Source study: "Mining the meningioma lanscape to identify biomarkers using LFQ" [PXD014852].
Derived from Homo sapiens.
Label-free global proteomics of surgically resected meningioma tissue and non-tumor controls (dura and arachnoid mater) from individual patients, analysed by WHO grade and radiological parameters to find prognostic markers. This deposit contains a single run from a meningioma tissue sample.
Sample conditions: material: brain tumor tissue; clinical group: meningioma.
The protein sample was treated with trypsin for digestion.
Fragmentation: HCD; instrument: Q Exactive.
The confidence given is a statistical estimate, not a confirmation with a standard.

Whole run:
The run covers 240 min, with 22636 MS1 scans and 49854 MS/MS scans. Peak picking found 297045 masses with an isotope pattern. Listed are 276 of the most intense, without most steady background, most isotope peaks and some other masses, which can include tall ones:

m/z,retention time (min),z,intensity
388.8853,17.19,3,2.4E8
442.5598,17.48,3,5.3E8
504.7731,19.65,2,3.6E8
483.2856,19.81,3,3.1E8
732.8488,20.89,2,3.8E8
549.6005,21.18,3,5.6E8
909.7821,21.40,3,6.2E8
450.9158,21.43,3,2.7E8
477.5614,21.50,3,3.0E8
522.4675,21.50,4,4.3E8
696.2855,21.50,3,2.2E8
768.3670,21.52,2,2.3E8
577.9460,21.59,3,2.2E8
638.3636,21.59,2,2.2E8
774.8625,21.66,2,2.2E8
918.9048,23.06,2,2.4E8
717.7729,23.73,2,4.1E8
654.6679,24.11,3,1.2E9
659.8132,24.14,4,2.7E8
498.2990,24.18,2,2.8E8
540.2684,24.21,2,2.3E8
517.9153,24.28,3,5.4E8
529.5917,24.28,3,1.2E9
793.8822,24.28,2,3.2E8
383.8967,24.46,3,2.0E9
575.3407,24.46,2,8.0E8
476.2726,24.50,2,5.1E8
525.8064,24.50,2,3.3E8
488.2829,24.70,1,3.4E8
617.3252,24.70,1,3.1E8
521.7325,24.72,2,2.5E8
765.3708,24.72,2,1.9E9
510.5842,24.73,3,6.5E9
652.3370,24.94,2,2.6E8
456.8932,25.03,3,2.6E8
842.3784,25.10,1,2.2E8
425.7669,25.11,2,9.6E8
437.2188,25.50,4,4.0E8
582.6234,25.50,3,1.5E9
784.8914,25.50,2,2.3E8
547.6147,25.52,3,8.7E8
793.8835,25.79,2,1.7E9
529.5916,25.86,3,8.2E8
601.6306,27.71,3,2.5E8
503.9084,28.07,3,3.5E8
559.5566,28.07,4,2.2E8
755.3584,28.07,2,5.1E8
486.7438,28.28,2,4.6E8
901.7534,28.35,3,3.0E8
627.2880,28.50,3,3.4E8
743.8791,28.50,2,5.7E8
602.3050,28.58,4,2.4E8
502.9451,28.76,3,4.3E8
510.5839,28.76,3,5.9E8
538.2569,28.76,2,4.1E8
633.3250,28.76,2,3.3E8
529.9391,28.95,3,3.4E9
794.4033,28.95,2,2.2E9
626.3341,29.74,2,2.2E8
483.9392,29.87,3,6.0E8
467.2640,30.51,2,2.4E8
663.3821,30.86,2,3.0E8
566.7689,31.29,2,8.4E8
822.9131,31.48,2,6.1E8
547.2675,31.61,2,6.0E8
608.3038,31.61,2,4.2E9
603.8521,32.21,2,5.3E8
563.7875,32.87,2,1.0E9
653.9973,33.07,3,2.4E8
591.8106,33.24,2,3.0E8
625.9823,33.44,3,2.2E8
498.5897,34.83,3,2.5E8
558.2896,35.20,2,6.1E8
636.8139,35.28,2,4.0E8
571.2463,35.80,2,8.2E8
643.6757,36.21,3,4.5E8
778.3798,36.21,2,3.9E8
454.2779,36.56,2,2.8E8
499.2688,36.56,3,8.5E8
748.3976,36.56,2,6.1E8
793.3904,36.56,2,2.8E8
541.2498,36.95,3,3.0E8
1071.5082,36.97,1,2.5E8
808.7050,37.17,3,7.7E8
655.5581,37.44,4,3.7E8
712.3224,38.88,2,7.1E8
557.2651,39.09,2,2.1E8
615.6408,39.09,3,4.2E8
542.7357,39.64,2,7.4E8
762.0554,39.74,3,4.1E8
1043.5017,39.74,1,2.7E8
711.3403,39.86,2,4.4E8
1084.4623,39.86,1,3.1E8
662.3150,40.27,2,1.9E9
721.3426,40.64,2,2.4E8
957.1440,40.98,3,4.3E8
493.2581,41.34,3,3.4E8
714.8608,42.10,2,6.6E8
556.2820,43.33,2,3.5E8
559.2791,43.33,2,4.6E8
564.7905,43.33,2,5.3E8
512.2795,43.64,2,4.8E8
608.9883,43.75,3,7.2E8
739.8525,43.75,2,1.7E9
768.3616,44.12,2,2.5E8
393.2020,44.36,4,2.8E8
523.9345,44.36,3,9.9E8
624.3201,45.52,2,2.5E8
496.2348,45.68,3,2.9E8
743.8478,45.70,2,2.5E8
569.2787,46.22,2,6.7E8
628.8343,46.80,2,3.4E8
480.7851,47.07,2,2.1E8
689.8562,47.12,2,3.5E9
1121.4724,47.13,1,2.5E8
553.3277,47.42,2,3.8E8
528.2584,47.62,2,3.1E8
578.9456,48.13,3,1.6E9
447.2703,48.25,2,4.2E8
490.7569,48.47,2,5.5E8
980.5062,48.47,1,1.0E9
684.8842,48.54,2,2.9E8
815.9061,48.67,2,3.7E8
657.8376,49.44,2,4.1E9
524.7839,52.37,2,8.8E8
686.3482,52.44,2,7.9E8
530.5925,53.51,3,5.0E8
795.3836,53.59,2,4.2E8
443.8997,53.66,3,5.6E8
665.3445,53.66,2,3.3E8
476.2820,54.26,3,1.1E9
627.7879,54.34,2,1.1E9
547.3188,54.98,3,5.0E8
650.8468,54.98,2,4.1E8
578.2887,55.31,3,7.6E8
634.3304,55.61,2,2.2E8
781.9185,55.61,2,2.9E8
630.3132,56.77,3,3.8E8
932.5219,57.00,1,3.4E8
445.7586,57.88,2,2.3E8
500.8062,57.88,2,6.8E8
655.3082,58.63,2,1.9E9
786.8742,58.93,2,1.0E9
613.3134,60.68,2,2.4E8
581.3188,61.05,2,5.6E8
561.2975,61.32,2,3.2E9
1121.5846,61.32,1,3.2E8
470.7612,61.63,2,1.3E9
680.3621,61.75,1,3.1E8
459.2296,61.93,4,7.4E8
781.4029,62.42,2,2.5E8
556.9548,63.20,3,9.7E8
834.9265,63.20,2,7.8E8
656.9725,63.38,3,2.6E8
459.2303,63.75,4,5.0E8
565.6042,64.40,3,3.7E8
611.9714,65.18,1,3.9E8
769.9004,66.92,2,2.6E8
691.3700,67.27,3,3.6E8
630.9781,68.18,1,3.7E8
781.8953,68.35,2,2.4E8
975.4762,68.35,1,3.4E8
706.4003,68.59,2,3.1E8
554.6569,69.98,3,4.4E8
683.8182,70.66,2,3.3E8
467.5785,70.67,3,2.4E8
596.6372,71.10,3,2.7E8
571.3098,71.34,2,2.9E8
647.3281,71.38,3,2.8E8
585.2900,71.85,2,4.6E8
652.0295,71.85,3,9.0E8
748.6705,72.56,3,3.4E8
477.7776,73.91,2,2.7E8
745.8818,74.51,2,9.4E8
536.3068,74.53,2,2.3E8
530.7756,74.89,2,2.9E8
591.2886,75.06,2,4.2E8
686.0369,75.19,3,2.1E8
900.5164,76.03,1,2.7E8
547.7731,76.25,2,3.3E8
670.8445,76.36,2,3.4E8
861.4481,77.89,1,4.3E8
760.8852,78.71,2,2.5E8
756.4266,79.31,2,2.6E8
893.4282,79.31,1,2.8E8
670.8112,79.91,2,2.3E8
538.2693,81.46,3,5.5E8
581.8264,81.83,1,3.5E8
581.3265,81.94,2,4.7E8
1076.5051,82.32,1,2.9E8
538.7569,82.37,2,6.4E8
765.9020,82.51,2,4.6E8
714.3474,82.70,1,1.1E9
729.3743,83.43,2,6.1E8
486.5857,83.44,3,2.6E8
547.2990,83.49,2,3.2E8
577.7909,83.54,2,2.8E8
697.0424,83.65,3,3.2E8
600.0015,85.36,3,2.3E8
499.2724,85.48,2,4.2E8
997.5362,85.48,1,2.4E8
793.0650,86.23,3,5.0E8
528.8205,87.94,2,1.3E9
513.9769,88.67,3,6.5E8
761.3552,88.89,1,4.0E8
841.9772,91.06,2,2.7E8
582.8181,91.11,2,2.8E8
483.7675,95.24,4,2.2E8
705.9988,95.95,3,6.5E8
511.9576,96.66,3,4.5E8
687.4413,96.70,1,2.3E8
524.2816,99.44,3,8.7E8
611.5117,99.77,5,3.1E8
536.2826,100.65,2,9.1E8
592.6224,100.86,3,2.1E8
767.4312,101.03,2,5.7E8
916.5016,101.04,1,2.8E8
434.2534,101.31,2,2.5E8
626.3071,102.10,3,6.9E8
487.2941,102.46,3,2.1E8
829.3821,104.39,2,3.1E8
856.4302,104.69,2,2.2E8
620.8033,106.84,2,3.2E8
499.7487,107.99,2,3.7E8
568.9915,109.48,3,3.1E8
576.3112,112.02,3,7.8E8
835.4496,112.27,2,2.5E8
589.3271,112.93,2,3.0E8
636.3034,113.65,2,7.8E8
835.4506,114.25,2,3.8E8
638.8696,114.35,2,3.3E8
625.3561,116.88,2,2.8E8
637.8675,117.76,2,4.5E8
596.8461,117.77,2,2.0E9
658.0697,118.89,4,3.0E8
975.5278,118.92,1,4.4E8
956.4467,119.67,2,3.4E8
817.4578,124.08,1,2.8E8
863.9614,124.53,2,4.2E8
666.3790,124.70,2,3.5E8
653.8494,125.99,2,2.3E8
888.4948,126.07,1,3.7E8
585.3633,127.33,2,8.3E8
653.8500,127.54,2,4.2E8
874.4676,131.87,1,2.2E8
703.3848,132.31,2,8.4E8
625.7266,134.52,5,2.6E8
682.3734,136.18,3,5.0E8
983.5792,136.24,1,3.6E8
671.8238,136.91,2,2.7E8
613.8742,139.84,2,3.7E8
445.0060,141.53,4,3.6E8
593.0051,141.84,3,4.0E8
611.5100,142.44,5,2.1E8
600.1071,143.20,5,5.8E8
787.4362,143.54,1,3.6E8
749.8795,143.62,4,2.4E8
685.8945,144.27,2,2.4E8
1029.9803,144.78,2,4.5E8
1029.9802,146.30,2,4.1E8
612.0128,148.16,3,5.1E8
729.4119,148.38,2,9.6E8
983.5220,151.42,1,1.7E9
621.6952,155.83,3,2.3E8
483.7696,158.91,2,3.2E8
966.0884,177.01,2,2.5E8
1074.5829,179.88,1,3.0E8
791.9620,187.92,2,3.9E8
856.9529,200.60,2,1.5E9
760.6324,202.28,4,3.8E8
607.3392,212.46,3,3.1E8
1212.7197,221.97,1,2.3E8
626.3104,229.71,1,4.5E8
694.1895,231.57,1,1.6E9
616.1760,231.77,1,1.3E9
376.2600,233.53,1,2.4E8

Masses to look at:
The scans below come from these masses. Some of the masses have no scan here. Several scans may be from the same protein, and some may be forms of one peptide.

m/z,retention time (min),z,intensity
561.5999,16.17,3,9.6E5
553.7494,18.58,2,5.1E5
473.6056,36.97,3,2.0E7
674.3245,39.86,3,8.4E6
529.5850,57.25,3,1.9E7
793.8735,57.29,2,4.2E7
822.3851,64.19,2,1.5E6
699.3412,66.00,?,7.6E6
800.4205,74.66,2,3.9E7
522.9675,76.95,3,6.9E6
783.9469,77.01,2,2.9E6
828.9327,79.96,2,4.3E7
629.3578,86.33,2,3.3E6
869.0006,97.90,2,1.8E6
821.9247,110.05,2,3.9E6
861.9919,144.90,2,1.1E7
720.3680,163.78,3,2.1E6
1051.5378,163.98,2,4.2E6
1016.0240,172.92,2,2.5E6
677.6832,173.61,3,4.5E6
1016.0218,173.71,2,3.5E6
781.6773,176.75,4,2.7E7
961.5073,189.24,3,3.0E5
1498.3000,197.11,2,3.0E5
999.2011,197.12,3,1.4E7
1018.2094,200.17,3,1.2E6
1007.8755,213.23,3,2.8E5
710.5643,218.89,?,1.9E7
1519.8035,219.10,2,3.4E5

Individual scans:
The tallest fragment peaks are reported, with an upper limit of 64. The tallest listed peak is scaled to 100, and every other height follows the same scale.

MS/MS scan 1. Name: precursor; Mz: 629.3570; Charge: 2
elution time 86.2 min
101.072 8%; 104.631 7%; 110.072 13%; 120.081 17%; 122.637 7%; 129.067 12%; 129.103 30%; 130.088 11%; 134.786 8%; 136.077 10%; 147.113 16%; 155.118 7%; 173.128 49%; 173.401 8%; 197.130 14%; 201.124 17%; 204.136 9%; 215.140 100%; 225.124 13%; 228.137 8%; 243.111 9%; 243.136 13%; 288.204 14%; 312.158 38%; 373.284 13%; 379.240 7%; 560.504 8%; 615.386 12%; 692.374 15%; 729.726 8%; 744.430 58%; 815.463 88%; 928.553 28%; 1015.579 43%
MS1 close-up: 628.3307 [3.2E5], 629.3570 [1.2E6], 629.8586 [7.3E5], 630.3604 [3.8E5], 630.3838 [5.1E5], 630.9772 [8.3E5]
Peptide call: ELSLAENQLLK, probability 99%
From: Mimecan (OGN, P20774)
What each peak is: 147.113 -> y1, 373.284 -> y3, 615.386 -> y5, 744.430 -> y6, 815.463 -> y7, 928.553 -> y8, 1015.579 -> y9, 243.136 -> b2, 129.103 -> y1-H2O, 130.088 -> y1-NH3, 225.124 -> b2-H2O, 312.158 -> b3-H2O, 215.140 -> a2, 173.128 -> internal-LS-CO, 201.124 -> internal-LS, 243.111 -> internal-NQ, 101.072 -> immonium Q

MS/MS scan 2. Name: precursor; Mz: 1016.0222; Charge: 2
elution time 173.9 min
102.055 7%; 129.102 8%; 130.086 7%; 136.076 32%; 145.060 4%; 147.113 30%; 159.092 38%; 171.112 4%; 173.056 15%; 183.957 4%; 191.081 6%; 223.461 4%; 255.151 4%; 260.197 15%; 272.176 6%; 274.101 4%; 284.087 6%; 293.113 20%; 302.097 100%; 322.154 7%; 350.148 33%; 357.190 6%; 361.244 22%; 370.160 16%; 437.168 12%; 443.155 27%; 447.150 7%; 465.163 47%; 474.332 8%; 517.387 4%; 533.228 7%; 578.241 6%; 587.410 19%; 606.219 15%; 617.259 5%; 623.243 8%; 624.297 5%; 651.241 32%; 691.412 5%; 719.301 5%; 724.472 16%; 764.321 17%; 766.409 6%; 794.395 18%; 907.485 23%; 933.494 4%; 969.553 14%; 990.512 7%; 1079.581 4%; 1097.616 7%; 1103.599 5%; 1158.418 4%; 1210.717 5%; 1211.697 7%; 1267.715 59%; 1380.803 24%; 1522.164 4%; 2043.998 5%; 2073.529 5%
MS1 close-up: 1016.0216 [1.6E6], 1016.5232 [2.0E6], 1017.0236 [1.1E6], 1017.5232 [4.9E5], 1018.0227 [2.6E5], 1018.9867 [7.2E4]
Peptide call: DGEYWLGLQNMHLLTLK, probability 99%
From: Microfibril-associated glycoprotein 4 (MFAP4, P55083)
What each peak is: 147.113 -> y1, 260.197 -> y2, 361.244 -> y3, 474.332 -> y4, 587.410 -> y5, 724.472 -> y6, 969.553 -> y8, 1097.616 -> y9, 1267.715 -> y11, 1380.803 -> y12, 173.056 -> b2, 302.097 -> b3, 465.163 -> b4, 651.241 -> b5, 764.321 -> b6, 129.102 -> y1-H2O, 130.086 -> y1-NH3, 284.087 -> b3-H2O, 447.150 -> b4-H2O, 145.060 -> a2, 274.101 -> a3, 437.168 -> a4, 623.243 -> a5, 171.112 -> internal-LG, 293.113 -> internal-EY, 322.154 -> internal-YW-CO, 350.148 -> internal-YW, 357.190 -> internal-WLG, 102.055 -> immonium E, 136.076 -> immonium Y, 159.092 -> immonium W

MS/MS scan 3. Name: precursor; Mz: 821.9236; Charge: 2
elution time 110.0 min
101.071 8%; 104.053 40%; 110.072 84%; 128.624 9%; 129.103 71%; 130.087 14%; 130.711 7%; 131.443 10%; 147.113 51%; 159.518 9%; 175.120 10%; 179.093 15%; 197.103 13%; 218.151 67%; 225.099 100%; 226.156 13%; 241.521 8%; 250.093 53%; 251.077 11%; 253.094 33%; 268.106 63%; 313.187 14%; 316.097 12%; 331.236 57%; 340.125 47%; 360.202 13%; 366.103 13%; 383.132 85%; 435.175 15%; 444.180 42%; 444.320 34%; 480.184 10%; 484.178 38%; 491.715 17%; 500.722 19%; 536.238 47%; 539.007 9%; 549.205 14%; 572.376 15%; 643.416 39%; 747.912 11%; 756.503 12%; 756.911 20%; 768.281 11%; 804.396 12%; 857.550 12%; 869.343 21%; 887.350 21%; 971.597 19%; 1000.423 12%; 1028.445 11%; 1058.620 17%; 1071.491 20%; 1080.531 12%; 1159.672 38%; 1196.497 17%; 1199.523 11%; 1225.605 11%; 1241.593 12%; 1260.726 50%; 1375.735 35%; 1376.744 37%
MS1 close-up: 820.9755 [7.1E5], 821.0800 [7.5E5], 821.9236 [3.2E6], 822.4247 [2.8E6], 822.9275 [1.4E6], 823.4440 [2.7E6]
Peptide call: [Carbamyl]-SHDTTSNTLAQLLAK, probability 90%
From: Caveolae-associated protein 3 (CAVIN3, Q969G5)
What each peak is: 147.113 -> y1, 218.151 -> y2, 331.236 -> y3, 444.320 -> y4, 572.376 -> y5, 643.416 -> y6, 756.503 -> y7, 857.550 -> y8, 971.597 -> y9, 1058.620 -> y10, 1159.672 -> y11, 1260.726 -> y12, 1375.735 -> y13, 756.911 -> y14^2, 268.106 -> b2, 383.132 -> b3, 484.178 -> b4, 887.350 -> b8, 444.180 -> b8^2, 1000.423 -> b9, 500.722 -> b9^2, 1071.491 -> b10, 536.238 -> b10^2, 1199.523 -> b11, 129.103 -> y1-H2O, 130.087 -> y1-NH3, 747.912 -> y14-H2O^2, 250.093 -> b2-H2O, 768.281 -> b7-H2O, 869.343 -> b8-H2O, 435.175 -> b8-H2O^2, 491.715 -> b9-H2O^2, 225.099 -> internal-HD-CO, 253.094 -> internal-HD, 313.187 -> internal-LAQ, 101.071 -> immonium Q, 110.072 -> immonium H, 1376.744 -> y13+i

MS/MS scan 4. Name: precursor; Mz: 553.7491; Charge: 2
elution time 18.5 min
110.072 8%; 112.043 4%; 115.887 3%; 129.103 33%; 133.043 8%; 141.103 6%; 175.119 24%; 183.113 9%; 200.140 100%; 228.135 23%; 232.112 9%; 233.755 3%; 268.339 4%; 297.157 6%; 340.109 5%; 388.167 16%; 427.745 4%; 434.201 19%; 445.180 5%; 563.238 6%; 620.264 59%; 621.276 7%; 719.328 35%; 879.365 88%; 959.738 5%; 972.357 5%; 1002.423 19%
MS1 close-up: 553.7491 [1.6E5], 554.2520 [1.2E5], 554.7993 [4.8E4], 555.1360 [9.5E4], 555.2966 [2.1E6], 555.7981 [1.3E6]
Peptide call: NIC[Carbamidomethyl]VGESGDR, probability 99%
From: Large ribosomal subunit protein uL5 (RPL11, P62913)
What each peak is: 175.119 -> y1, 434.201 -> y4, 563.238 -> y5, 620.264 -> y6, 719.328 -> y7, 879.365 -> y8, 228.135 -> b2, 388.167 -> b3, 200.140 -> a2, 133.043 -> immonium C(cam)

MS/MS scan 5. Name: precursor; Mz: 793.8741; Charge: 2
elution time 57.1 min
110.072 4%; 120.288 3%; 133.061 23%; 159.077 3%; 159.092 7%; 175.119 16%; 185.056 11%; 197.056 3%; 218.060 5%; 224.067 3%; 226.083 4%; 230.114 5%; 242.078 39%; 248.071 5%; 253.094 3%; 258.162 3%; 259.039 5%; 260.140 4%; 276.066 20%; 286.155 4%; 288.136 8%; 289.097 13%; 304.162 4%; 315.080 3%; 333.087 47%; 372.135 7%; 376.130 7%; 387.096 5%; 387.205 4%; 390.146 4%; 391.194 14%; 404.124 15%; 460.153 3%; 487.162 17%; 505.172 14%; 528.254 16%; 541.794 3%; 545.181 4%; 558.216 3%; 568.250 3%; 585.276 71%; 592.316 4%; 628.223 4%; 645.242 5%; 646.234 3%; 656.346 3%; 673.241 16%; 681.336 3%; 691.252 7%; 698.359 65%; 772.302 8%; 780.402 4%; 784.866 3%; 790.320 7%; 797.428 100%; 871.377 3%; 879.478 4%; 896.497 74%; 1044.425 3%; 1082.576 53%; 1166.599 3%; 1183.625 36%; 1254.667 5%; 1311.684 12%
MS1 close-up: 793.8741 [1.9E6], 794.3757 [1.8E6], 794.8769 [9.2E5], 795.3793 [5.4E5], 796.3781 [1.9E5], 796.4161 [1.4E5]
Peptide call: DC[Carbamidomethyl]GATWVVLGHSER, probability 99%
From: Triosephosphate isomerase (TPI1, P60174)
What each peak is: 175.119 -> y1, 304.162 -> y2, 391.194 -> y3, 528.254 -> y4, 585.276 -> y5, 698.359 -> y6, 797.428 -> y7, 896.497 -> y8, 1082.576 -> y9, 541.794 -> y9^2, 1183.625 -> y10, 592.316 -> y10^2, 1254.667 -> y11, 1311.684 -> y12, 656.346 -> y12^2, 276.066 -> b2, 333.087 -> b3, 404.124 -> b4, 505.172 -> b5, 691.252 -> b6, 790.320 -> b7, 286.155 -> y2-H2O, 568.250 -> y5-NH3, 681.336 -> y6-NH3, 780.402 -> y7-NH3, 879.478 -> y8-NH3, 1166.599 -> y10-NH3, 315.080 -> b3-H2O, 487.162 -> b5-H2O, 673.241 -> b6-H2O, 871.377 -> b8-H2O, 248.071 -> a2, 376.130 -> a4, 784.866 -> prec-H2O^2, 218.060 -> internal-C[Carbamidomethyl]G, 230.114 -> internal-GAT, 260.140 -> internal-TW-CO, 288.136 -> internal-TW, 289.097 -> internal-C[Carbamidomethyl]GA, 387.205 -> internal-TWV, 390.146 -> internal-C[Carbamidomethyl]GAT, 110.072 -> immonium H, 159.092 -> immonium W

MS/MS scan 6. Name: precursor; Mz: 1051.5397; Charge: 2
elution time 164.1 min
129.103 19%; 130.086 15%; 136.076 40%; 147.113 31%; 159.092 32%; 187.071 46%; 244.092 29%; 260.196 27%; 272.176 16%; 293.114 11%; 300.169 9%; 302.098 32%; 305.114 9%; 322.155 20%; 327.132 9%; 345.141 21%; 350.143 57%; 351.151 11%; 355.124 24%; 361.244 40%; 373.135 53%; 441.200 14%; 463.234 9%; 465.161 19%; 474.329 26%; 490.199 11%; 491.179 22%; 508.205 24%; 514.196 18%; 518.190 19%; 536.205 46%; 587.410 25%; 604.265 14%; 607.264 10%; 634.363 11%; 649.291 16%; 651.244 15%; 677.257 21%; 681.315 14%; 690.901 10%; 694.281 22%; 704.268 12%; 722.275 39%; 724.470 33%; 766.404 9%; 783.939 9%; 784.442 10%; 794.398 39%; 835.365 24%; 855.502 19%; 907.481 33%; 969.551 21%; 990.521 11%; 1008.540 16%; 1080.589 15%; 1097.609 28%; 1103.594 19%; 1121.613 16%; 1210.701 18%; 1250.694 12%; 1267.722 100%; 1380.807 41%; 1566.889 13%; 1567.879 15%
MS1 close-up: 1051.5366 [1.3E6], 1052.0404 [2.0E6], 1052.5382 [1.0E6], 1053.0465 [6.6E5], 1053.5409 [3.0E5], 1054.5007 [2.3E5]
Against scan 2, the neutral mass is about 71.03 Da heavier. Recurring here: scan 2's y3, y4, y5, y6, y8, y9, y11 and y12. Shifted by that mass: scan 2's b2 to 244.092 (b3 here), b3 to 373.135 (b4 here), b4 to 536.205 (b5 here), b5 to 722.275 (b6 here), b6 to 835.365 (b7 here).
Peptide call: ADGEYWLGLQNMHLLTLK, probability 99%
From: Microfibril-associated glycoprotein 4 (MFAP4, P55083)
What each peak is: 147.113 -> y1, 260.196 -> y2, 361.244 -> y3, 474.329 -> y4, 587.410 -> y5, 724.470 -> y6, 855.502 -> y7, 969.551 -> y8, 1097.609 -> y9, 1210.701 -> y10, 1267.722 -> y11, 634.363 -> y11^2, 1380.807 -> y12, 690.901 -> y12^2, 1566.889 -> y13, 783.939 -> y13^2, 187.071 -> b2, 244.092 -> b3, 373.135 -> b4, 536.205 -> b5, 722.275 -> b6, 835.365 -> b7, 129.103 -> y1-H2O, 130.086 -> y1-NH3, 1080.589 -> y9-NH3, 1250.694 -> y11-NH3, 355.124 -> b4-H2O, 518.190 -> b5-H2O, 704.268 -> b6-H2O, 345.141 -> a4, 508.205 -> a5, 694.281 -> a6, 272.176 -> internal-WL-CO, 293.114 -> internal-EY, 300.169 -> internal-WL, 302.098 -> internal-DGE, 463.234 -> internal-YWL, 465.161 -> internal-DGEY, 136.076 -> immonium Y, 159.092 -> immonium W, 784.442 -> y13^2+i, 1567.879 -> y13+i

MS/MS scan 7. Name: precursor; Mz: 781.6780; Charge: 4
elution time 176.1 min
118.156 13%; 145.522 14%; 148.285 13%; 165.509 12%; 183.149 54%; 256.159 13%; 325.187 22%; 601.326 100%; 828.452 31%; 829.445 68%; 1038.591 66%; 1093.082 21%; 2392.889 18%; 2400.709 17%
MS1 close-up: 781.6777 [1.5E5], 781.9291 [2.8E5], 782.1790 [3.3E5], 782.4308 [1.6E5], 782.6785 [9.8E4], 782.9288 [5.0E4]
Peptide call: KLNNLTFLYLDHNALESVPLNLPESLR, probability 60%
From: Mimecan (OGN, P20774), if the peptide is right
What each peak is: 601.326 -> y5, 828.452 -> y7, 1038.591 -> y9, 829.445 -> b14^2, 325.187 -> internal-PLN

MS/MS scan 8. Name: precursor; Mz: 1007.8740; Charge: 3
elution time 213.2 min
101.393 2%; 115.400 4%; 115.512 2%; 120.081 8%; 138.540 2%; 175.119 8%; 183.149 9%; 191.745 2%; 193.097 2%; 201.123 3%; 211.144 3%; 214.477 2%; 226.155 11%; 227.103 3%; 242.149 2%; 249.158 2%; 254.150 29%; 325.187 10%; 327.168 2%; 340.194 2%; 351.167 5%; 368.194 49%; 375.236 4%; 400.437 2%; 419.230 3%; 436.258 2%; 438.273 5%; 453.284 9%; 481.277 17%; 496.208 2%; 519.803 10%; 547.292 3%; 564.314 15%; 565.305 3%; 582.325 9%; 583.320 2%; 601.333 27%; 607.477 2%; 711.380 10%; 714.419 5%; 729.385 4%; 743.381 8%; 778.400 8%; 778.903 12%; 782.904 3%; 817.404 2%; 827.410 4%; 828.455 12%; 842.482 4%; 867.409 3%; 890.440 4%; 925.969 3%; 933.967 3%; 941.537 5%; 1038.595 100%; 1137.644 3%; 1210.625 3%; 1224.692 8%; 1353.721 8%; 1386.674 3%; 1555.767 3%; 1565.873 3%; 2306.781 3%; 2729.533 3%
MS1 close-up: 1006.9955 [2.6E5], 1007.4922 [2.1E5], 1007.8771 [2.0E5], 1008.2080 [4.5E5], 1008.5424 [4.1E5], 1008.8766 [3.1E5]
Peptide call: [Delta:H(2)C(2)]-LNNLTFLYLDHNALESVPLNLPESLR, probability 90%
From: Mimecan (OGN, P20774)
What each peak is: 175.119 -> y1, 375.236 -> y3, 601.333 -> y5, 714.419 -> y6, 828.455 -> y7, 941.537 -> y8, 1038.595 -> y9, 519.803 -> y9^2, 1137.644 -> y10, 1224.692 -> y11, 1353.721 -> y12, 254.150 -> b2, 368.194 -> b3, 481.277 -> b4, 582.325 -> b5, 729.385 -> b6, 842.482 -> b7, 1555.767 -> b13, 778.400 -> b13^2, 583.320 -> y5-H2O, 351.167 -> b3-NH3, 564.314 -> b5-H2O, 565.305 -> b5-NH3, 711.380 -> b6-H2O, 890.440 -> b15-H2O^2, 933.967 -> b16-H2O^2, 226.155 -> a2, 340.194 -> a3, 453.284 -> a4, 183.149 -> internal-PL-CO, 201.123 -> internal-SL, 211.144 -> internal-PL, 227.103 -> internal-PE, 325.187 -> internal-PLN, 438.273 -> internal-PLNL, 120.081 -> immonium F, 778.903 -> b13^2+i

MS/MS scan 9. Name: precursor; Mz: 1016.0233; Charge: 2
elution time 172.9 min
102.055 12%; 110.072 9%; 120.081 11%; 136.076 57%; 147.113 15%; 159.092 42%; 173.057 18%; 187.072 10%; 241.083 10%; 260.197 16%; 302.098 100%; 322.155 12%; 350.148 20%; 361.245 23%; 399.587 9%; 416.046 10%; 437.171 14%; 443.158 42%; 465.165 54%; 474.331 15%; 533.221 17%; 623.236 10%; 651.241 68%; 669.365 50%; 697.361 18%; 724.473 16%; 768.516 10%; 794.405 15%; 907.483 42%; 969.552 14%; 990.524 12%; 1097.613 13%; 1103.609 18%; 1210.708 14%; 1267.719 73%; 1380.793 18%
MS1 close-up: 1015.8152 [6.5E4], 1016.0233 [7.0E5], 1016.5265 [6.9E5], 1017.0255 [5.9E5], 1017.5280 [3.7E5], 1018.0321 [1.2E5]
Same precursor as scan 2. The peaks in common include scan 2's y2, y3, y4, y6, y8, y9, y11 and y12.
Peptide call: DGEYWLGLQNMHLLTLK, probability 99%
From: Microfibril-associated glycoprotein 4 (MFAP4, P55083)
What each peak is: 147.113 -> y1, 260.197 -> y2, 361.245 -> y3, 474.331 -> y4, 724.473 -> y6, 969.552 -> y8, 1097.613 -> y9, 1210.708 -> y10, 1267.719 -> y11, 1380.793 -> y12, 173.057 -> b2, 302.098 -> b3, 465.165 -> b4, 651.241 -> b5, 187.072 -> internal-GE, 322.155 -> internal-YW-CO, 350.148 -> internal-YW, 102.055 -> immonium E, 110.072 -> immonium H, 136.076 -> immonium Y, 159.092 -> immonium W

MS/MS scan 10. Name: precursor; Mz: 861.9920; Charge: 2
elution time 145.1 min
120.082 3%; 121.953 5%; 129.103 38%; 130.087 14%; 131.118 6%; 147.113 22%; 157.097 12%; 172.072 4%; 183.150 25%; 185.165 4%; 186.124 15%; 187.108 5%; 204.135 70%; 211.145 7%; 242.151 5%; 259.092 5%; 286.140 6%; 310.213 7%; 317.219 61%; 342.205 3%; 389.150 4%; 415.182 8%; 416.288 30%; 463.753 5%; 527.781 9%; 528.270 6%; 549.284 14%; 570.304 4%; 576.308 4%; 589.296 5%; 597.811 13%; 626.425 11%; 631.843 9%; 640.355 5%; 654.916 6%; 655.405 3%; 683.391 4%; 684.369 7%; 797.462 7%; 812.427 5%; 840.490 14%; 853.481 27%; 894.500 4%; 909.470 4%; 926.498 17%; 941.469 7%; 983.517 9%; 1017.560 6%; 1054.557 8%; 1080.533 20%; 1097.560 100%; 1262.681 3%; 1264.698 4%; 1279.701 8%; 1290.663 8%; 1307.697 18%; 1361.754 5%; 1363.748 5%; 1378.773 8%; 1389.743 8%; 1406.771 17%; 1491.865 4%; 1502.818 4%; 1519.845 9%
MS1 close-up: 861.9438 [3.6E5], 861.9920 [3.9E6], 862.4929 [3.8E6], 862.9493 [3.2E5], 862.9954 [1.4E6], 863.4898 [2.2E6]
Peptide call: [Carbamyl]-IEEIRLEGNPIVLGK, probability 85%
From: Mimecan (OGN, P20774)
What each peak is: 147.113 -> y1, 204.135 -> y2, 317.219 -> y3, 416.288 -> y4, 626.425 -> y6, 157.097 -> b1, 286.140 -> b2, 415.182 -> b3, 528.270 -> b4, 684.369 -> b5, 926.498 -> b7, 463.753 -> b7^2, 983.517 -> b8, 1097.560 -> b9, 549.284 -> b9^2, 597.811 -> b10^2, 1307.697 -> b11, 1406.771 -> b12, 1519.845 -> b13, 130.087 -> y1-NH3, 186.124 -> y2-H2O, 187.108 -> y2-NH3, 909.470 -> b7-NH3, 1080.533 -> b9-NH3, 589.296 -> b10-NH3^2, 1290.663 -> b11-NH3, 1389.743 -> b12-NH3, 1502.818 -> b13-NH3, 129.103 -> a1, 1279.701 -> a11, 1378.773 -> a12, 1491.865 -> a13, 853.481 -> prec-NH3^2, 172.072 -> internal-GN, 183.150 -> internal-PI-CO, 211.145 -> internal-PI, 259.092 -> internal-EE, 310.213 -> internal-PIV

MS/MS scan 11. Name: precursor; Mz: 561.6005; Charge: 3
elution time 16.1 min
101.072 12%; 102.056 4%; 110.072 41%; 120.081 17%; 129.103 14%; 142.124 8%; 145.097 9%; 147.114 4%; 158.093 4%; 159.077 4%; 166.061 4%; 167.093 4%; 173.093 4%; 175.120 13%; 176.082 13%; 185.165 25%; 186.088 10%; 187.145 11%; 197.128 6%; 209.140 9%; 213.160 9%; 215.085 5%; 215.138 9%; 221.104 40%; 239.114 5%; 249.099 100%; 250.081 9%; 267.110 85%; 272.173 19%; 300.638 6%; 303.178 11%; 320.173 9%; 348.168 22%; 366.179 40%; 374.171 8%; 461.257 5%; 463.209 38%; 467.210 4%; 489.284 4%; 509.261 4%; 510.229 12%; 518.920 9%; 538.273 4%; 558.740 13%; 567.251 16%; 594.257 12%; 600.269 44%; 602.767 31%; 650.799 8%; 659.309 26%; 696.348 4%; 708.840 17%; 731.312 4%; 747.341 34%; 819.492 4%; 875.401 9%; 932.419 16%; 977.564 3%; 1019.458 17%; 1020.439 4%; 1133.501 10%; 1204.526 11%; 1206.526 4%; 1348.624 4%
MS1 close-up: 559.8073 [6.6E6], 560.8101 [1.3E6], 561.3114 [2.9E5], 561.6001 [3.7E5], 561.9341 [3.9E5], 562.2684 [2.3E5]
Peptide call: EHVIANSGQFHC[Carbamidomethyl]QR, probability 99%
From: Nck-associated protein 1-like (NCKAP1L, P55160)
What each peak is: 175.120 -> y1, 303.178 -> y2, 463.209 -> y3, 600.269 -> y4, 300.638 -> y4^2, 747.341 -> y5, 374.171 -> y5^2, 875.401 -> y6, 932.419 -> y7, 1019.458 -> y8, 510.229 -> y8^2, 1133.501 -> y9, 567.251 -> y9^2, 1204.526 -> y10, 602.767 -> y10^2, 659.309 -> y11^2, 708.840 -> y12^2, 267.110 -> b2, 366.179 -> b3, 158.093 -> y1-NH3, 558.740 -> y9-NH3^2, 594.257 -> y10-NH3^2, 650.799 -> y11-NH3^2, 249.099 -> b2-H2O, 348.168 -> b3-H2O, 461.257 -> b4-H2O, 102.056 -> a1, 239.114 -> a2, 185.165 -> internal-VI-CO, 186.088 -> internal-AN, 213.160 -> internal-VI, 101.072 -> immonium Q, 110.072 -> immonium H, 120.081 -> immonium F

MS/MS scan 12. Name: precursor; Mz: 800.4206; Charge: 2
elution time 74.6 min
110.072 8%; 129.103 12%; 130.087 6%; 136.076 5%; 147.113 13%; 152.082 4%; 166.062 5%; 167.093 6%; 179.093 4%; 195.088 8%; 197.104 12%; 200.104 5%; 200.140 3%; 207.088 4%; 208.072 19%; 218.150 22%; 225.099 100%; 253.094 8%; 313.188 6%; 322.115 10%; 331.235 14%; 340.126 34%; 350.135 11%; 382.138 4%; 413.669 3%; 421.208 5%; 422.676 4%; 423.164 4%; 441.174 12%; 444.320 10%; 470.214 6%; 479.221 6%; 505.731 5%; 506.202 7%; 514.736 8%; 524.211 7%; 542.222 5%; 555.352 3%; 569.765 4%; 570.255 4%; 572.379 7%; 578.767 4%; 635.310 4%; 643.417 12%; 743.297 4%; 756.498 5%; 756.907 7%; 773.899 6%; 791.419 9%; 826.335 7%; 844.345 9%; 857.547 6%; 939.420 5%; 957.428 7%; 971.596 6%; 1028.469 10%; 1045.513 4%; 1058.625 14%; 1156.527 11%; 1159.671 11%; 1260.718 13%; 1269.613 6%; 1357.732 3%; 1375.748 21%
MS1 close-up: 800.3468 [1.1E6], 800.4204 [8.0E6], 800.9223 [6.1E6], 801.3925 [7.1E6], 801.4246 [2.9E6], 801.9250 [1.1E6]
Compared with scan 3, this peptide measures about 43.01 Da lighter. Recurring here: that scan's y7, y8, y9, y10, y11, y12, y13 and y14^2. Moved by the same mass, divided by the ion's charge: scan 3's b2 to 225.099, b3 to 340.126, b4 to 441.174, b8 to 844.345, b8^2 to 422.676.
Peptide call: SHDTTSNTLAQLLAK, probability 99%
From: Caveolae-associated protein 3 (CAVIN3, Q969G5)
What each peak is: 147.113 -> y1, 218.150 -> y2, 331.235 -> y3, 444.320 -> y4, 572.379 -> y5, 643.417 -> y6, 756.498 -> y7, 857.547 -> y8, 971.596 -> y9, 1058.625 -> y10, 1159.671 -> y11, 1260.718 -> y12, 1375.748 -> y13, 756.907 -> y14^2, 225.099 -> b2, 340.126 -> b3, 441.174 -> b4, 542.222 -> b5, 743.297 -> b7, 844.345 -> b8, 422.676 -> b8^2, 957.428 -> b9, 479.221 -> b9^2, 1028.469 -> b10, 514.736 -> b10^2, 1156.527 -> b11, 578.767 -> b11^2, 1269.613 -> b12, 635.310 -> b12^2, 129.103 -> y1-H2O, 130.087 -> y1-NH3, 200.140 -> y2-H2O, 555.352 -> y5-NH3, 1357.732 -> y13-H2O, 207.088 -> b2-H2O, 322.115 -> b3-H2O, 423.164 -> b4-H2O, 524.211 -> b5-H2O, 826.335 -> b8-H2O, 413.669 -> b8-H2O^2, 939.420 -> b9-H2O, 470.214 -> b9-H2O^2, 505.731 -> b10-H2O^2, 569.765 -> b11-H2O^2, 570.255 -> b11-NH3^2, 197.104 -> a2, 791.419 -> prec-H2O^2, 200.104 -> internal-AQ, 253.094 -> internal-HD, 313.188 -> internal-LAQ, 110.072 -> immonium H

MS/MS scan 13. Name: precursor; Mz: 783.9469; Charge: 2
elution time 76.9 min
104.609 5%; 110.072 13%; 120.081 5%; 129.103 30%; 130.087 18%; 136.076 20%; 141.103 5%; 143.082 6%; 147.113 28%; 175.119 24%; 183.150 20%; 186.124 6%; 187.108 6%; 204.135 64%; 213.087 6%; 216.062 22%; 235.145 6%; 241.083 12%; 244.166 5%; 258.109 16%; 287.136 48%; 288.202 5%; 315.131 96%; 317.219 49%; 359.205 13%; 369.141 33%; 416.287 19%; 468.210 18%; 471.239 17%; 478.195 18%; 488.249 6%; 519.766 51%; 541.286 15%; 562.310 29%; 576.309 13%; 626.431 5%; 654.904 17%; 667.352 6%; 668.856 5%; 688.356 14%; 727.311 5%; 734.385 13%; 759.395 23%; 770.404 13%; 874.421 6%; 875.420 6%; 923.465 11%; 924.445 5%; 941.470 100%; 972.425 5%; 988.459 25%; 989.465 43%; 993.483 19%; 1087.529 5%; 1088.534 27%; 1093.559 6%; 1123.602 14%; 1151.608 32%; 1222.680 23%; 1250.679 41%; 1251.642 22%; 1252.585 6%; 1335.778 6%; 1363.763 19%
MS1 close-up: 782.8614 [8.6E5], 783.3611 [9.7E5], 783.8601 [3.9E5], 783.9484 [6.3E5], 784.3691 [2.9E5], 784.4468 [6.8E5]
Compared with scan 10, the neutral mass is about 156.09 Da lighter. Recurring here: scan 10's y1, y2, y3, y4 and y6. Moved by the same mass, divided by the ion's charge: that scan's b7 to 770.404 (b6 here), b9 to 941.470 (b8 here), b9^2 to 471.239 (b8^2 here), b10^2 to 519.766 (b9^2 here), b11 to 1151.608 (b10 here).
Peptide call: EEIRLEGNPIVLGK, probability 99%
From: Mimecan (OGN, P20774)
What each peak is: 147.113 -> y1, 204.135 -> y2, 317.219 -> y3, 416.287 -> y4, 626.431 -> y6, 654.904 -> y12^2, 770.404 -> b6, 941.470 -> b8, 471.239 -> b8^2, 519.766 -> b9^2, 1151.608 -> b10, 576.309 -> b10^2, 1250.679 -> b11, 1363.763 -> b12, 129.103 -> y1-H2O, 130.087 -> y1-NH3, 186.124 -> y2-H2O, 187.108 -> y2-NH3, 241.083 -> b2-H2O, 923.465 -> b8-H2O, 924.445 -> b8-NH3, 1222.680 -> a11

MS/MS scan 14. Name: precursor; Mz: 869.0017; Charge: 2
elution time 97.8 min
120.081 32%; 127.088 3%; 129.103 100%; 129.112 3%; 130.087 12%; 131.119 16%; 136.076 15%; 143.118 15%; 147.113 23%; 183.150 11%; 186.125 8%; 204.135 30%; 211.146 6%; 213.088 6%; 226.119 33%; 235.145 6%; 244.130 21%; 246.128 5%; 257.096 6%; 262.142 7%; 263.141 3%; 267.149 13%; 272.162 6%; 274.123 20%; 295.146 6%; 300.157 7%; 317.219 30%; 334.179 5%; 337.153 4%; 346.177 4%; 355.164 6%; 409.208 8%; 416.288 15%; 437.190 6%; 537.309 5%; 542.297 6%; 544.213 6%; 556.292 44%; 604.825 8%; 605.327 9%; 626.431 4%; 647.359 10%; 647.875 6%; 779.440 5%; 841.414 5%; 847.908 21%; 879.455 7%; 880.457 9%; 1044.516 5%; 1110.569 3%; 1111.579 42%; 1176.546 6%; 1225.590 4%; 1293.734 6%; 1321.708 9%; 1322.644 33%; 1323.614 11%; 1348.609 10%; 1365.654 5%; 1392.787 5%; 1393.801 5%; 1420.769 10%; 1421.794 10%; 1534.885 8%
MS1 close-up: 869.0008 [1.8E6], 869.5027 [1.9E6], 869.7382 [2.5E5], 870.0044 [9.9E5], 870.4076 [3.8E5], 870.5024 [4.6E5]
Relative to scan 10, the neutral mass is about 14.02 Da heavier. Shared peaks include scan 10's y1, y2, y3, y4 and y6. Moved by the same mass, divided by the ion's charge: that scan's b2 to 300.157, b9 to 1111.579, b9^2 to 556.292, b10^2 to 604.825, b11 to 1321.708.
Peptide call: [Carbamidomethyl]-IEEIRLEGNPIVLGK, probability 65% / IE[Carbamidomethyl]EIRLEGNPIVLGK, probability 5%
From: Mimecan (OGN, P20774), if the peptide is right
What each peak is, assuming the first: 147.113 -> y1, 204.135 -> y2, 317.219 -> y3, 416.288 -> y4, 626.431 -> y6, 300.157 -> b2, 1111.579 -> b9, 556.292 -> b9^2, 604.825 -> b10^2, 1321.708 -> b11, 1420.769 -> b12, 129.103 -> y1-H2O, 130.087 -> y1-NH3, 186.125 -> y2-H2O, 143.118 -> a1, 272.162 -> a2, 1392.787 -> a12, 129.112 -> immonium R, 605.327 -> b10^2+i, 1393.801 -> a12+i

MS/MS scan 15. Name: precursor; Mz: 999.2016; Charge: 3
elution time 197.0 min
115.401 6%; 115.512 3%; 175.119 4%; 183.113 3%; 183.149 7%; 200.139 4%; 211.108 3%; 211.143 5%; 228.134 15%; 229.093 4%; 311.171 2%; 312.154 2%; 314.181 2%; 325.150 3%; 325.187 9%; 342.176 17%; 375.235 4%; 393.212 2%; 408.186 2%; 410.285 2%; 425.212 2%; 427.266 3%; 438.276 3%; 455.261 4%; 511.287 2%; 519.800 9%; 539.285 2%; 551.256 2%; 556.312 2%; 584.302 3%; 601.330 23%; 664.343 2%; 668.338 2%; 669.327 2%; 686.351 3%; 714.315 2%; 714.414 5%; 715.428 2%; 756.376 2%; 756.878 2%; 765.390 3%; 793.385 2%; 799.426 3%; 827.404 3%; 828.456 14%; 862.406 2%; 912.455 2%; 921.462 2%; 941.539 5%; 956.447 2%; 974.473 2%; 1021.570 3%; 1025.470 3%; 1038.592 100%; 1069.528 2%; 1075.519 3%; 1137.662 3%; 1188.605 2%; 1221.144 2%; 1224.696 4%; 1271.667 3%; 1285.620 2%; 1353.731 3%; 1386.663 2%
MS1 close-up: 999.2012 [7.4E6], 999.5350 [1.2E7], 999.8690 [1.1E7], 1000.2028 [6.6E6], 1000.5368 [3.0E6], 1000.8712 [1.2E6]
Compared with scan 8, the neutral mass is about 26.02 Da lighter. The peaks in common include that scan's y6, y7, y8, y9, y9^2, y10, y11 and y12. Moved by the same mass, divided by the ion's charge: scan 8's b2 to 228.134, b3 to 342.176, b4 to 455.261, b5 to 556.312, b13^2 to 765.390.
Peptide call: LNNLTFLYLDHNALESVPLNLPESLR, probability 99%
From: Mimecan (OGN, P20774)
What each peak is: 175.119 -> y1, 375.235 -> y3, 601.330 -> y5, 714.414 -> y6, 828.456 -> y7, 941.539 -> y8, 1038.592 -> y9, 519.800 -> y9^2, 1137.662 -> y10, 1224.696 -> y11, 1353.731 -> y12, 228.134 -> b2, 342.176 -> b3, 455.261 -> b4, 556.312 -> b5, 765.390 -> b13^2, 584.302 -> y5-NH3, 1021.570 -> y9-NH3, 511.287 -> y9-NH3^2, 211.108 -> b2-NH3, 325.150 -> b3-NH3, 539.285 -> b5-NH3, 686.351 -> b6-NH3, 664.343 -> b11-NH3^2, 756.878 -> b13-NH3^2, 921.462 -> b16-NH3^2, 200.139 -> a2, 314.181 -> a3, 427.266 -> a4, 183.149 -> internal-PL-CO, 211.143 -> internal-PL, 229.093 -> internal-NN, 325.187 -> internal-PLN

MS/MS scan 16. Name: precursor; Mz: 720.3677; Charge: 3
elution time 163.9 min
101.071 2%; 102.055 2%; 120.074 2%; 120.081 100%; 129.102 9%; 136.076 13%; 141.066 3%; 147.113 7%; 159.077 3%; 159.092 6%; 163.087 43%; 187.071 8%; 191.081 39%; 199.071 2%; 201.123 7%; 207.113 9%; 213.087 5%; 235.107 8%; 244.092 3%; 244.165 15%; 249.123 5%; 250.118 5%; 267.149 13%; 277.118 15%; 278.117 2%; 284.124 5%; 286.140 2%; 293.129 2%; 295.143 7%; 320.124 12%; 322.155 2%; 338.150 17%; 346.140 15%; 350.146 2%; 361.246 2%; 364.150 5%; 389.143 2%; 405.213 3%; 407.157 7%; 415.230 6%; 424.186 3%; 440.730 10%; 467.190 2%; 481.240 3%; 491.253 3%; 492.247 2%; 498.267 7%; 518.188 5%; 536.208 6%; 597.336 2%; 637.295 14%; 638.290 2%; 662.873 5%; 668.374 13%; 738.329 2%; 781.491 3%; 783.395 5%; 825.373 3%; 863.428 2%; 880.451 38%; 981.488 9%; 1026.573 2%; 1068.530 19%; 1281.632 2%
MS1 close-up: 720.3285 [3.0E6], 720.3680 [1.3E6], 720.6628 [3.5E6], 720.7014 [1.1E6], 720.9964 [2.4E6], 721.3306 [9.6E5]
Peptide call: ADGEYWLGLQNMH[Carbamidomethyl]LLTLK, probability 35%
From: Microfibril-associated glycoprotein 4 (MFAP4, P55083), if the peptide is right
What each peak is: 147.113 -> y1, 361.246 -> y3, 781.491 -> y6, 1026.573 -> y8, 662.873 -> y11^2, 187.071 -> b2, 244.092 -> b3, 129.102 -> y1-H2O, 518.188 -> b5-H2O, 159.077 -> a2, 101.071 -> immonium Q, 102.055 -> immonium E, 136.076 -> immonium Y, 159.092 -> immonium W

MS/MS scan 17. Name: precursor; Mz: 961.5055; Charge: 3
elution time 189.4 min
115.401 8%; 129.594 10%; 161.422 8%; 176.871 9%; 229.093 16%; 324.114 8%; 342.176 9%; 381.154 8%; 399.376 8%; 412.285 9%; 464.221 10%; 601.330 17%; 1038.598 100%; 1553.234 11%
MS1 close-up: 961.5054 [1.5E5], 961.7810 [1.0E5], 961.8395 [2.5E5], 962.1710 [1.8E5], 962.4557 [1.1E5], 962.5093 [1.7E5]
Relative to scan 15, the neutral mass is about 113.09 Da lighter. Shared peaks include that scan's y5 and y9. Shifted by that mass: scan 15's b3 to 229.093 (b2 here), b4 to 342.176 (b3 here).
Peptide call: NNLTFLYLDHNALESVPLNLPESLR, probability 60%
From: Mimecan (OGN, P20774), if the peptide is right
What each peak is: 601.330 -> y5, 1038.598 -> y9, 229.093 -> b2, 342.176 -> b3

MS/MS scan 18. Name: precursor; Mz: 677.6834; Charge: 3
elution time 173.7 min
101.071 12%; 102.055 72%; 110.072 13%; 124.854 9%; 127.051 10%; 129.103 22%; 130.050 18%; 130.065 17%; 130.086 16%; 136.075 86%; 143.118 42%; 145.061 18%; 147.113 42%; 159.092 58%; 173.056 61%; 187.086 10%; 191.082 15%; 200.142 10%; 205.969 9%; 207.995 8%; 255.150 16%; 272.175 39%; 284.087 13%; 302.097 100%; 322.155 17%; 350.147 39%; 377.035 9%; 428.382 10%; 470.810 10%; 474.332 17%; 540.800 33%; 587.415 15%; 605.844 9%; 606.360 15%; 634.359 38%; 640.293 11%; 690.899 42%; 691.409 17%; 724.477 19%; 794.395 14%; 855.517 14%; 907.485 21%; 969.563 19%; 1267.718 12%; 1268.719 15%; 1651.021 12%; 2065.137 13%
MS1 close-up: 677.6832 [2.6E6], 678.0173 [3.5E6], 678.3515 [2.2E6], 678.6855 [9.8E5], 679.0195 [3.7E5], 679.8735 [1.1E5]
The same neutral mass as scan 2, in a different charge state and at about the same time. The peaks in common include that scan's b2, b3, y1, y4, y5, y6, y8 and y11.
Peptide call: DGEYWLGLQNMHLLTLK, probability 99%
From: Microfibril-associated glycoprotein 4 (MFAP4, P55083)
What each peak is: 147.113 -> y1, 474.332 -> y4, 587.415 -> y5, 724.477 -> y6, 855.517 -> y7, 969.563 -> y8, 605.844 -> y10^2, 1267.718 -> y11, 634.359 -> y11^2, 690.899 -> y12^2, 173.056 -> b2, 302.097 -> b3, 129.103 -> y1-H2O, 130.086 -> y1-NH3, 540.800 -> y9-NH3^2, 284.087 -> b3-H2O, 145.061 -> a2, 322.155 -> internal-YW-CO, 350.147 -> internal-YW, 101.071 -> immonium Q, 102.055 -> immonium E, 110.072 -> immonium H, 136.075 -> immonium Y, 159.092 -> immonium W, 1268.719 -> y11+i

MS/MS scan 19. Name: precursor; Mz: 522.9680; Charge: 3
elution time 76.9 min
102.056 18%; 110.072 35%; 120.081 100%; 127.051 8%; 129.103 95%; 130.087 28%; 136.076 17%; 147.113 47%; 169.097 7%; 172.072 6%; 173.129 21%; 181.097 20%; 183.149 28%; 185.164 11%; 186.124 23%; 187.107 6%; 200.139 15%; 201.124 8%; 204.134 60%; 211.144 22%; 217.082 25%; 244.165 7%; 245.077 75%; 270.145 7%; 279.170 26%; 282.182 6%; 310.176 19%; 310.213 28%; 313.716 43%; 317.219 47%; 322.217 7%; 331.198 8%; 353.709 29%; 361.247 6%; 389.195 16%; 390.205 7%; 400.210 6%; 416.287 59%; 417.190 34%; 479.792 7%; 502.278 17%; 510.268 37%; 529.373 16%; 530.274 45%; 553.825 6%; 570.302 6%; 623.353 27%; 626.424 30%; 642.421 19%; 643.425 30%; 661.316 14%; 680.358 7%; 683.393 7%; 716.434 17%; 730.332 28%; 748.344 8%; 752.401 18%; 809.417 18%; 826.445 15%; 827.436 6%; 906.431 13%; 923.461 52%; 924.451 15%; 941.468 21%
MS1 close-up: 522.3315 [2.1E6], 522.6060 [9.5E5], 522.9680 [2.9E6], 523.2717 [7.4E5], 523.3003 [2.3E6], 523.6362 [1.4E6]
The same neutral mass as scan 13, in a different charge state and at about the same time. Recurring here: scan 13's b8, y1, y2, y3, y4 and y6.
Peptide call: EEIRLEGNPIVLGK, probability 99%
From: Mimecan (OGN, P20774)
What each peak is: 147.113 -> y1, 204.134 -> y2, 317.219 -> y3, 416.287 -> y4, 529.373 -> y5, 626.424 -> y6, 313.716 -> y6^2, 941.468 -> b8, 129.103 -> y1-H2O, 130.087 -> y1-NH3, 186.124 -> y2-H2O, 187.107 -> y2-NH3, 510.268 -> b4-H2O, 623.353 -> b5-H2O, 752.401 -> b6-H2O, 809.417 -> b7-H2O, 923.461 -> b8-H2O, 924.451 -> b8-NH3, 102.056 -> a1, 310.213 -> internal-PIV

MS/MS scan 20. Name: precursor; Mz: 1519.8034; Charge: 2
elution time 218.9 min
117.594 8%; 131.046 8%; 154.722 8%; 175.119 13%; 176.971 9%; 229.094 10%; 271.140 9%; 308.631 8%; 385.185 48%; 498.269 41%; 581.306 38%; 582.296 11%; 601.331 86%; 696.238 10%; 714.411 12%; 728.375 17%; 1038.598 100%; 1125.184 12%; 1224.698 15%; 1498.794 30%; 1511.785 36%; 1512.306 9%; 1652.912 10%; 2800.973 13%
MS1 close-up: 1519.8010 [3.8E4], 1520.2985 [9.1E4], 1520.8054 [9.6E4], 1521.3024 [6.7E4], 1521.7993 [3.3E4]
Peptide call: [Carbamyl]-LNNLTFLYLDHNALESVPLNLPESLR, probability 40%
From: Mimecan (OGN, P20774), if the peptide is right
What each peak is: 175.119 -> y1, 601.331 -> y5, 714.411 -> y6, 1038.598 -> y9, 1224.698 -> y11, 271.140 -> b2, 385.185 -> b3, 498.269 -> b4, 581.306 -> b5-H2O, 582.296 -> b5-NH3, 728.375 -> b6-H2O, 229.094 -> internal-NN

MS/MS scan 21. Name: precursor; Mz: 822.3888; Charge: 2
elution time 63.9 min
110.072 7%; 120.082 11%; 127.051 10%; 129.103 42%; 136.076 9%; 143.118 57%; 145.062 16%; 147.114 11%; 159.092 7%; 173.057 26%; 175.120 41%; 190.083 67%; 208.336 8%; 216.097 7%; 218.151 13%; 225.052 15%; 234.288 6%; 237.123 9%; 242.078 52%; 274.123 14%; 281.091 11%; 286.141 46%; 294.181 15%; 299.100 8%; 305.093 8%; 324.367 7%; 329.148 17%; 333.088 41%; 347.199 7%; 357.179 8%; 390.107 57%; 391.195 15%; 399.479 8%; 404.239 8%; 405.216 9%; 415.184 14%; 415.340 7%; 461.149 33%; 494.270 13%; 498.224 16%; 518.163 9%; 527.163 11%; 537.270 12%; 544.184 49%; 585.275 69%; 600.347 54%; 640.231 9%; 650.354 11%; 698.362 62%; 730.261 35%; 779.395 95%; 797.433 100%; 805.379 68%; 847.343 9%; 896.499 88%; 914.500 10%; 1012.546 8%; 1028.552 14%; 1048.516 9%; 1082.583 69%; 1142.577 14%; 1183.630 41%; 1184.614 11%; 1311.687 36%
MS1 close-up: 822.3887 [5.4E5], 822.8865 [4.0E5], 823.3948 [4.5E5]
Compared with scan 5, the neutral mass is about 57.03 Da heavier. Recurring here: scan 5's y3, y5, y6, y7, y8, y9, y10 and y12. Moved by the same mass: scan 5's b2 to 333.088, b3 to 390.107, b4 to 461.149, b7 to 847.343.
Peptide call: [Carbamidomethyl]-DC[Carbamidomethyl]GATWVVLGHSER, probability 90%
From: Triosephosphate isomerase (TPI1, P60174)
What each peak is: 175.120 -> y1, 391.195 -> y3, 585.275 -> y5, 698.362 -> y6, 797.433 -> y7, 896.499 -> y8, 1082.583 -> y9, 1183.630 -> y10, 1311.687 -> y12, 173.057 -> b1, 333.088 -> b2, 390.107 -> b3, 461.149 -> b4, 847.343 -> b7, 544.184 -> b5-H2O, 730.261 -> b6-H2O, 145.062 -> a1, 305.093 -> a2, 110.072 -> immonium H, 159.092 -> immonium W

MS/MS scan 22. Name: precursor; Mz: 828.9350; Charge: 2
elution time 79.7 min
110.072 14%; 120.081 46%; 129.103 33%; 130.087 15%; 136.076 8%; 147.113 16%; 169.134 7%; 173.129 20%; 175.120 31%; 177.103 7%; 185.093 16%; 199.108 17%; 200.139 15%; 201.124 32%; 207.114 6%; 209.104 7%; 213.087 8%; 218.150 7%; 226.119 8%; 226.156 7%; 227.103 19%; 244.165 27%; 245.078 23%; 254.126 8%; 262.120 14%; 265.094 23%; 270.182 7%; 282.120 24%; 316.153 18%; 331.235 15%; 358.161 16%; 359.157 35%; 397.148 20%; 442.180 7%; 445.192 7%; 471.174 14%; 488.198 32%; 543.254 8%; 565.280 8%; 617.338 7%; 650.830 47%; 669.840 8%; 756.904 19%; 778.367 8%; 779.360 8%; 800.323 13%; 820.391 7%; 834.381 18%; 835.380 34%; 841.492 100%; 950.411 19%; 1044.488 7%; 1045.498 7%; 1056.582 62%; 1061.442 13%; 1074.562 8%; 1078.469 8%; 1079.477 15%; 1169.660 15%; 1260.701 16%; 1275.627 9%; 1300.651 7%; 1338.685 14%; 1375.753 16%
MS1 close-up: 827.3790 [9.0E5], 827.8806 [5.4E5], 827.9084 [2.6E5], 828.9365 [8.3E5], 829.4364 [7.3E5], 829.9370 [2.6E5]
Against scan 12, the neutral mass is about 57.03 Da heavier. Shared peaks include scan 12's y1, y2, y3, y13 and y14^2. Moved by the same mass, divided by the ion's charge: scan 12's b2 to 282.120, b3 to 397.148, b7 to 800.323, b10^2 to 543.254.
Peptide call: [Carbamidomethyl]-SHDTTSNTLAQLLAK, probability 75% / SH[Carbamidomethyl]DTTSNTLAQLLAK, probability 10%
From: Caveolae-associated protein 3 (CAVIN3, Q969G5)
What each peak is, assuming the first: 147.113 -> y1, 218.150 -> y2, 331.235 -> y3, 1375.753 -> y13, 756.904 -> y14^2, 282.120 -> b2, 397.148 -> b3, 800.323 -> b7, 543.254 -> b10^2, 129.103 -> y1-H2O, 130.087 -> y1-NH3, 200.139 -> y2-H2O, 201.124 -> y2-NH3, 442.180 -> b8-H2O^2, 254.126 -> a2, 110.072 -> immonium H

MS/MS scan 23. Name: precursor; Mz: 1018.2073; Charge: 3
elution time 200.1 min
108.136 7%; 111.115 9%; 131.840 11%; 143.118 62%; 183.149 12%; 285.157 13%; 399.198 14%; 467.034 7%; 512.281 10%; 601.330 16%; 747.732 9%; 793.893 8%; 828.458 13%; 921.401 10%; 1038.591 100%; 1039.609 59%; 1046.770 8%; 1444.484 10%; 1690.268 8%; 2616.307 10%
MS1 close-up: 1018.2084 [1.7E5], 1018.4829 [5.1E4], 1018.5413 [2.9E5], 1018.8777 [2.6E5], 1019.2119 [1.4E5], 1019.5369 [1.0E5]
Peptide call: [Carbamidomethyl]-LNNLTFLYLDHNALESVPLNLPESLR, probability 35%
From: Mimecan (OGN, P20774), if the peptide is right
What each peak is: 601.330 -> y5, 828.458 -> y7, 1038.591 -> y9, 285.157 -> b2, 399.198 -> b3, 512.281 -> b4, 793.893 -> b13^2, 143.118 -> a1

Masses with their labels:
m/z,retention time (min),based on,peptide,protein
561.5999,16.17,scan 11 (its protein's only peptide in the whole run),EHVIANSGQFHC[Carbamidomethyl]QR,NCKAP1L (rests on one peptide)
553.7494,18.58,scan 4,NIC[Carbamidomethyl]VGESGDR,RPL11
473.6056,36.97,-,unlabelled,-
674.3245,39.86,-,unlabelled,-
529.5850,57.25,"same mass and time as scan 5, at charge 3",DC[Carbamidomethyl]GATWVVLGHSER,TPI1
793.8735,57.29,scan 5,DC[Carbamidomethyl]GATWVVLGHSER,TPI1
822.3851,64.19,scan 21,[Carbamidomethyl]-DC[Carbamidomethyl]GATWVVLGHSER,TPI1
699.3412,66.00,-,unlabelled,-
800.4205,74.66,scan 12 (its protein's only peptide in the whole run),SHDTTSNTLAQLLAK,CAVIN3 (rests on one peptide)
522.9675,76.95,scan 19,EEIRLEGNPIVLGK,OGN
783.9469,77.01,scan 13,EEIRLEGNPIVLGK,OGN
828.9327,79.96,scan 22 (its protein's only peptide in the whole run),[Carbamidomethyl]-SHDTTSNTLAQLLAK (site uncertain),CAVIN3 (rests on one peptide)
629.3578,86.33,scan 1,ELSLAENQLLK,OGN
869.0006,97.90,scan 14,[Carbamidomethyl]-IEEIRLEGNPIVLGK (uncertain),"OGN, if the peptide is right"
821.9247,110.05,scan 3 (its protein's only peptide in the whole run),[Carbamyl]-SHDTTSNTLAQLLAK,CAVIN3 (rests on one peptide)
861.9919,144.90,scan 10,[Carbamyl]-IEEIRLEGNPIVLGK,OGN
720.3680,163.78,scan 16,ADGEYWLGLQNMH[Carbamidomethyl]LLTLK (only a guess),"MFAP4, if the peptide is right"
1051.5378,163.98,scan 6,ADGEYWLGLQNMHLLTLK,MFAP4
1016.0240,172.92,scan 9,DGEYWLGLQNMHLLTLK,MFAP4
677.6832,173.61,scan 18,DGEYWLGLQNMHLLTLK,MFAP4
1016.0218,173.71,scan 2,DGEYWLGLQNMHLLTLK,MFAP4
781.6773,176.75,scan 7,KLNNLTFLYLDHNALESVPLNLPESLR (uncertain),"OGN, if the peptide is right"
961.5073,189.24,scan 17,NNLTFLYLDHNALESVPLNLPESLR (uncertain),"OGN, if the peptide is right"
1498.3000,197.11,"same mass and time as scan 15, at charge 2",LNNLTFLYLDHNALESVPLNLPESLR,OGN
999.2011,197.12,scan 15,LNNLTFLYLDHNALESVPLNLPESLR,OGN
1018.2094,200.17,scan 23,[Carbamidomethyl]-LNNLTFLYLDHNALESVPLNLPESLR (only a guess),"OGN, if the peptide is right"
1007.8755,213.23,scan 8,[Delta:H(2)C(2)]-LNNLTFLYLDHNALESVPLNLPESLR,OGN
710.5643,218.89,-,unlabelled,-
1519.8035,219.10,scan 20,[Carbamyl]-LNNLTFLYLDHNALESVPLNLPESLR (only a guess),"OGN, if the peptide is right"

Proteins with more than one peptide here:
- Scans 1, 8, 10, 13, 15 and 19: 4 peptides of Mimecan (OGN, P20774). These scans cover residues 171-181, 212-237 and 267-281 of its 298 residues. Scans 7, 14, 17, 20 and 23 may belong here too.
- Scans 2, 6, 9 and 18: 2 peptides of Microfibril-associated glycoprotein 4 (MFAP4, P55083). These scans cover residues 106-123 of its 255 residues. Scan 16 may belong here too.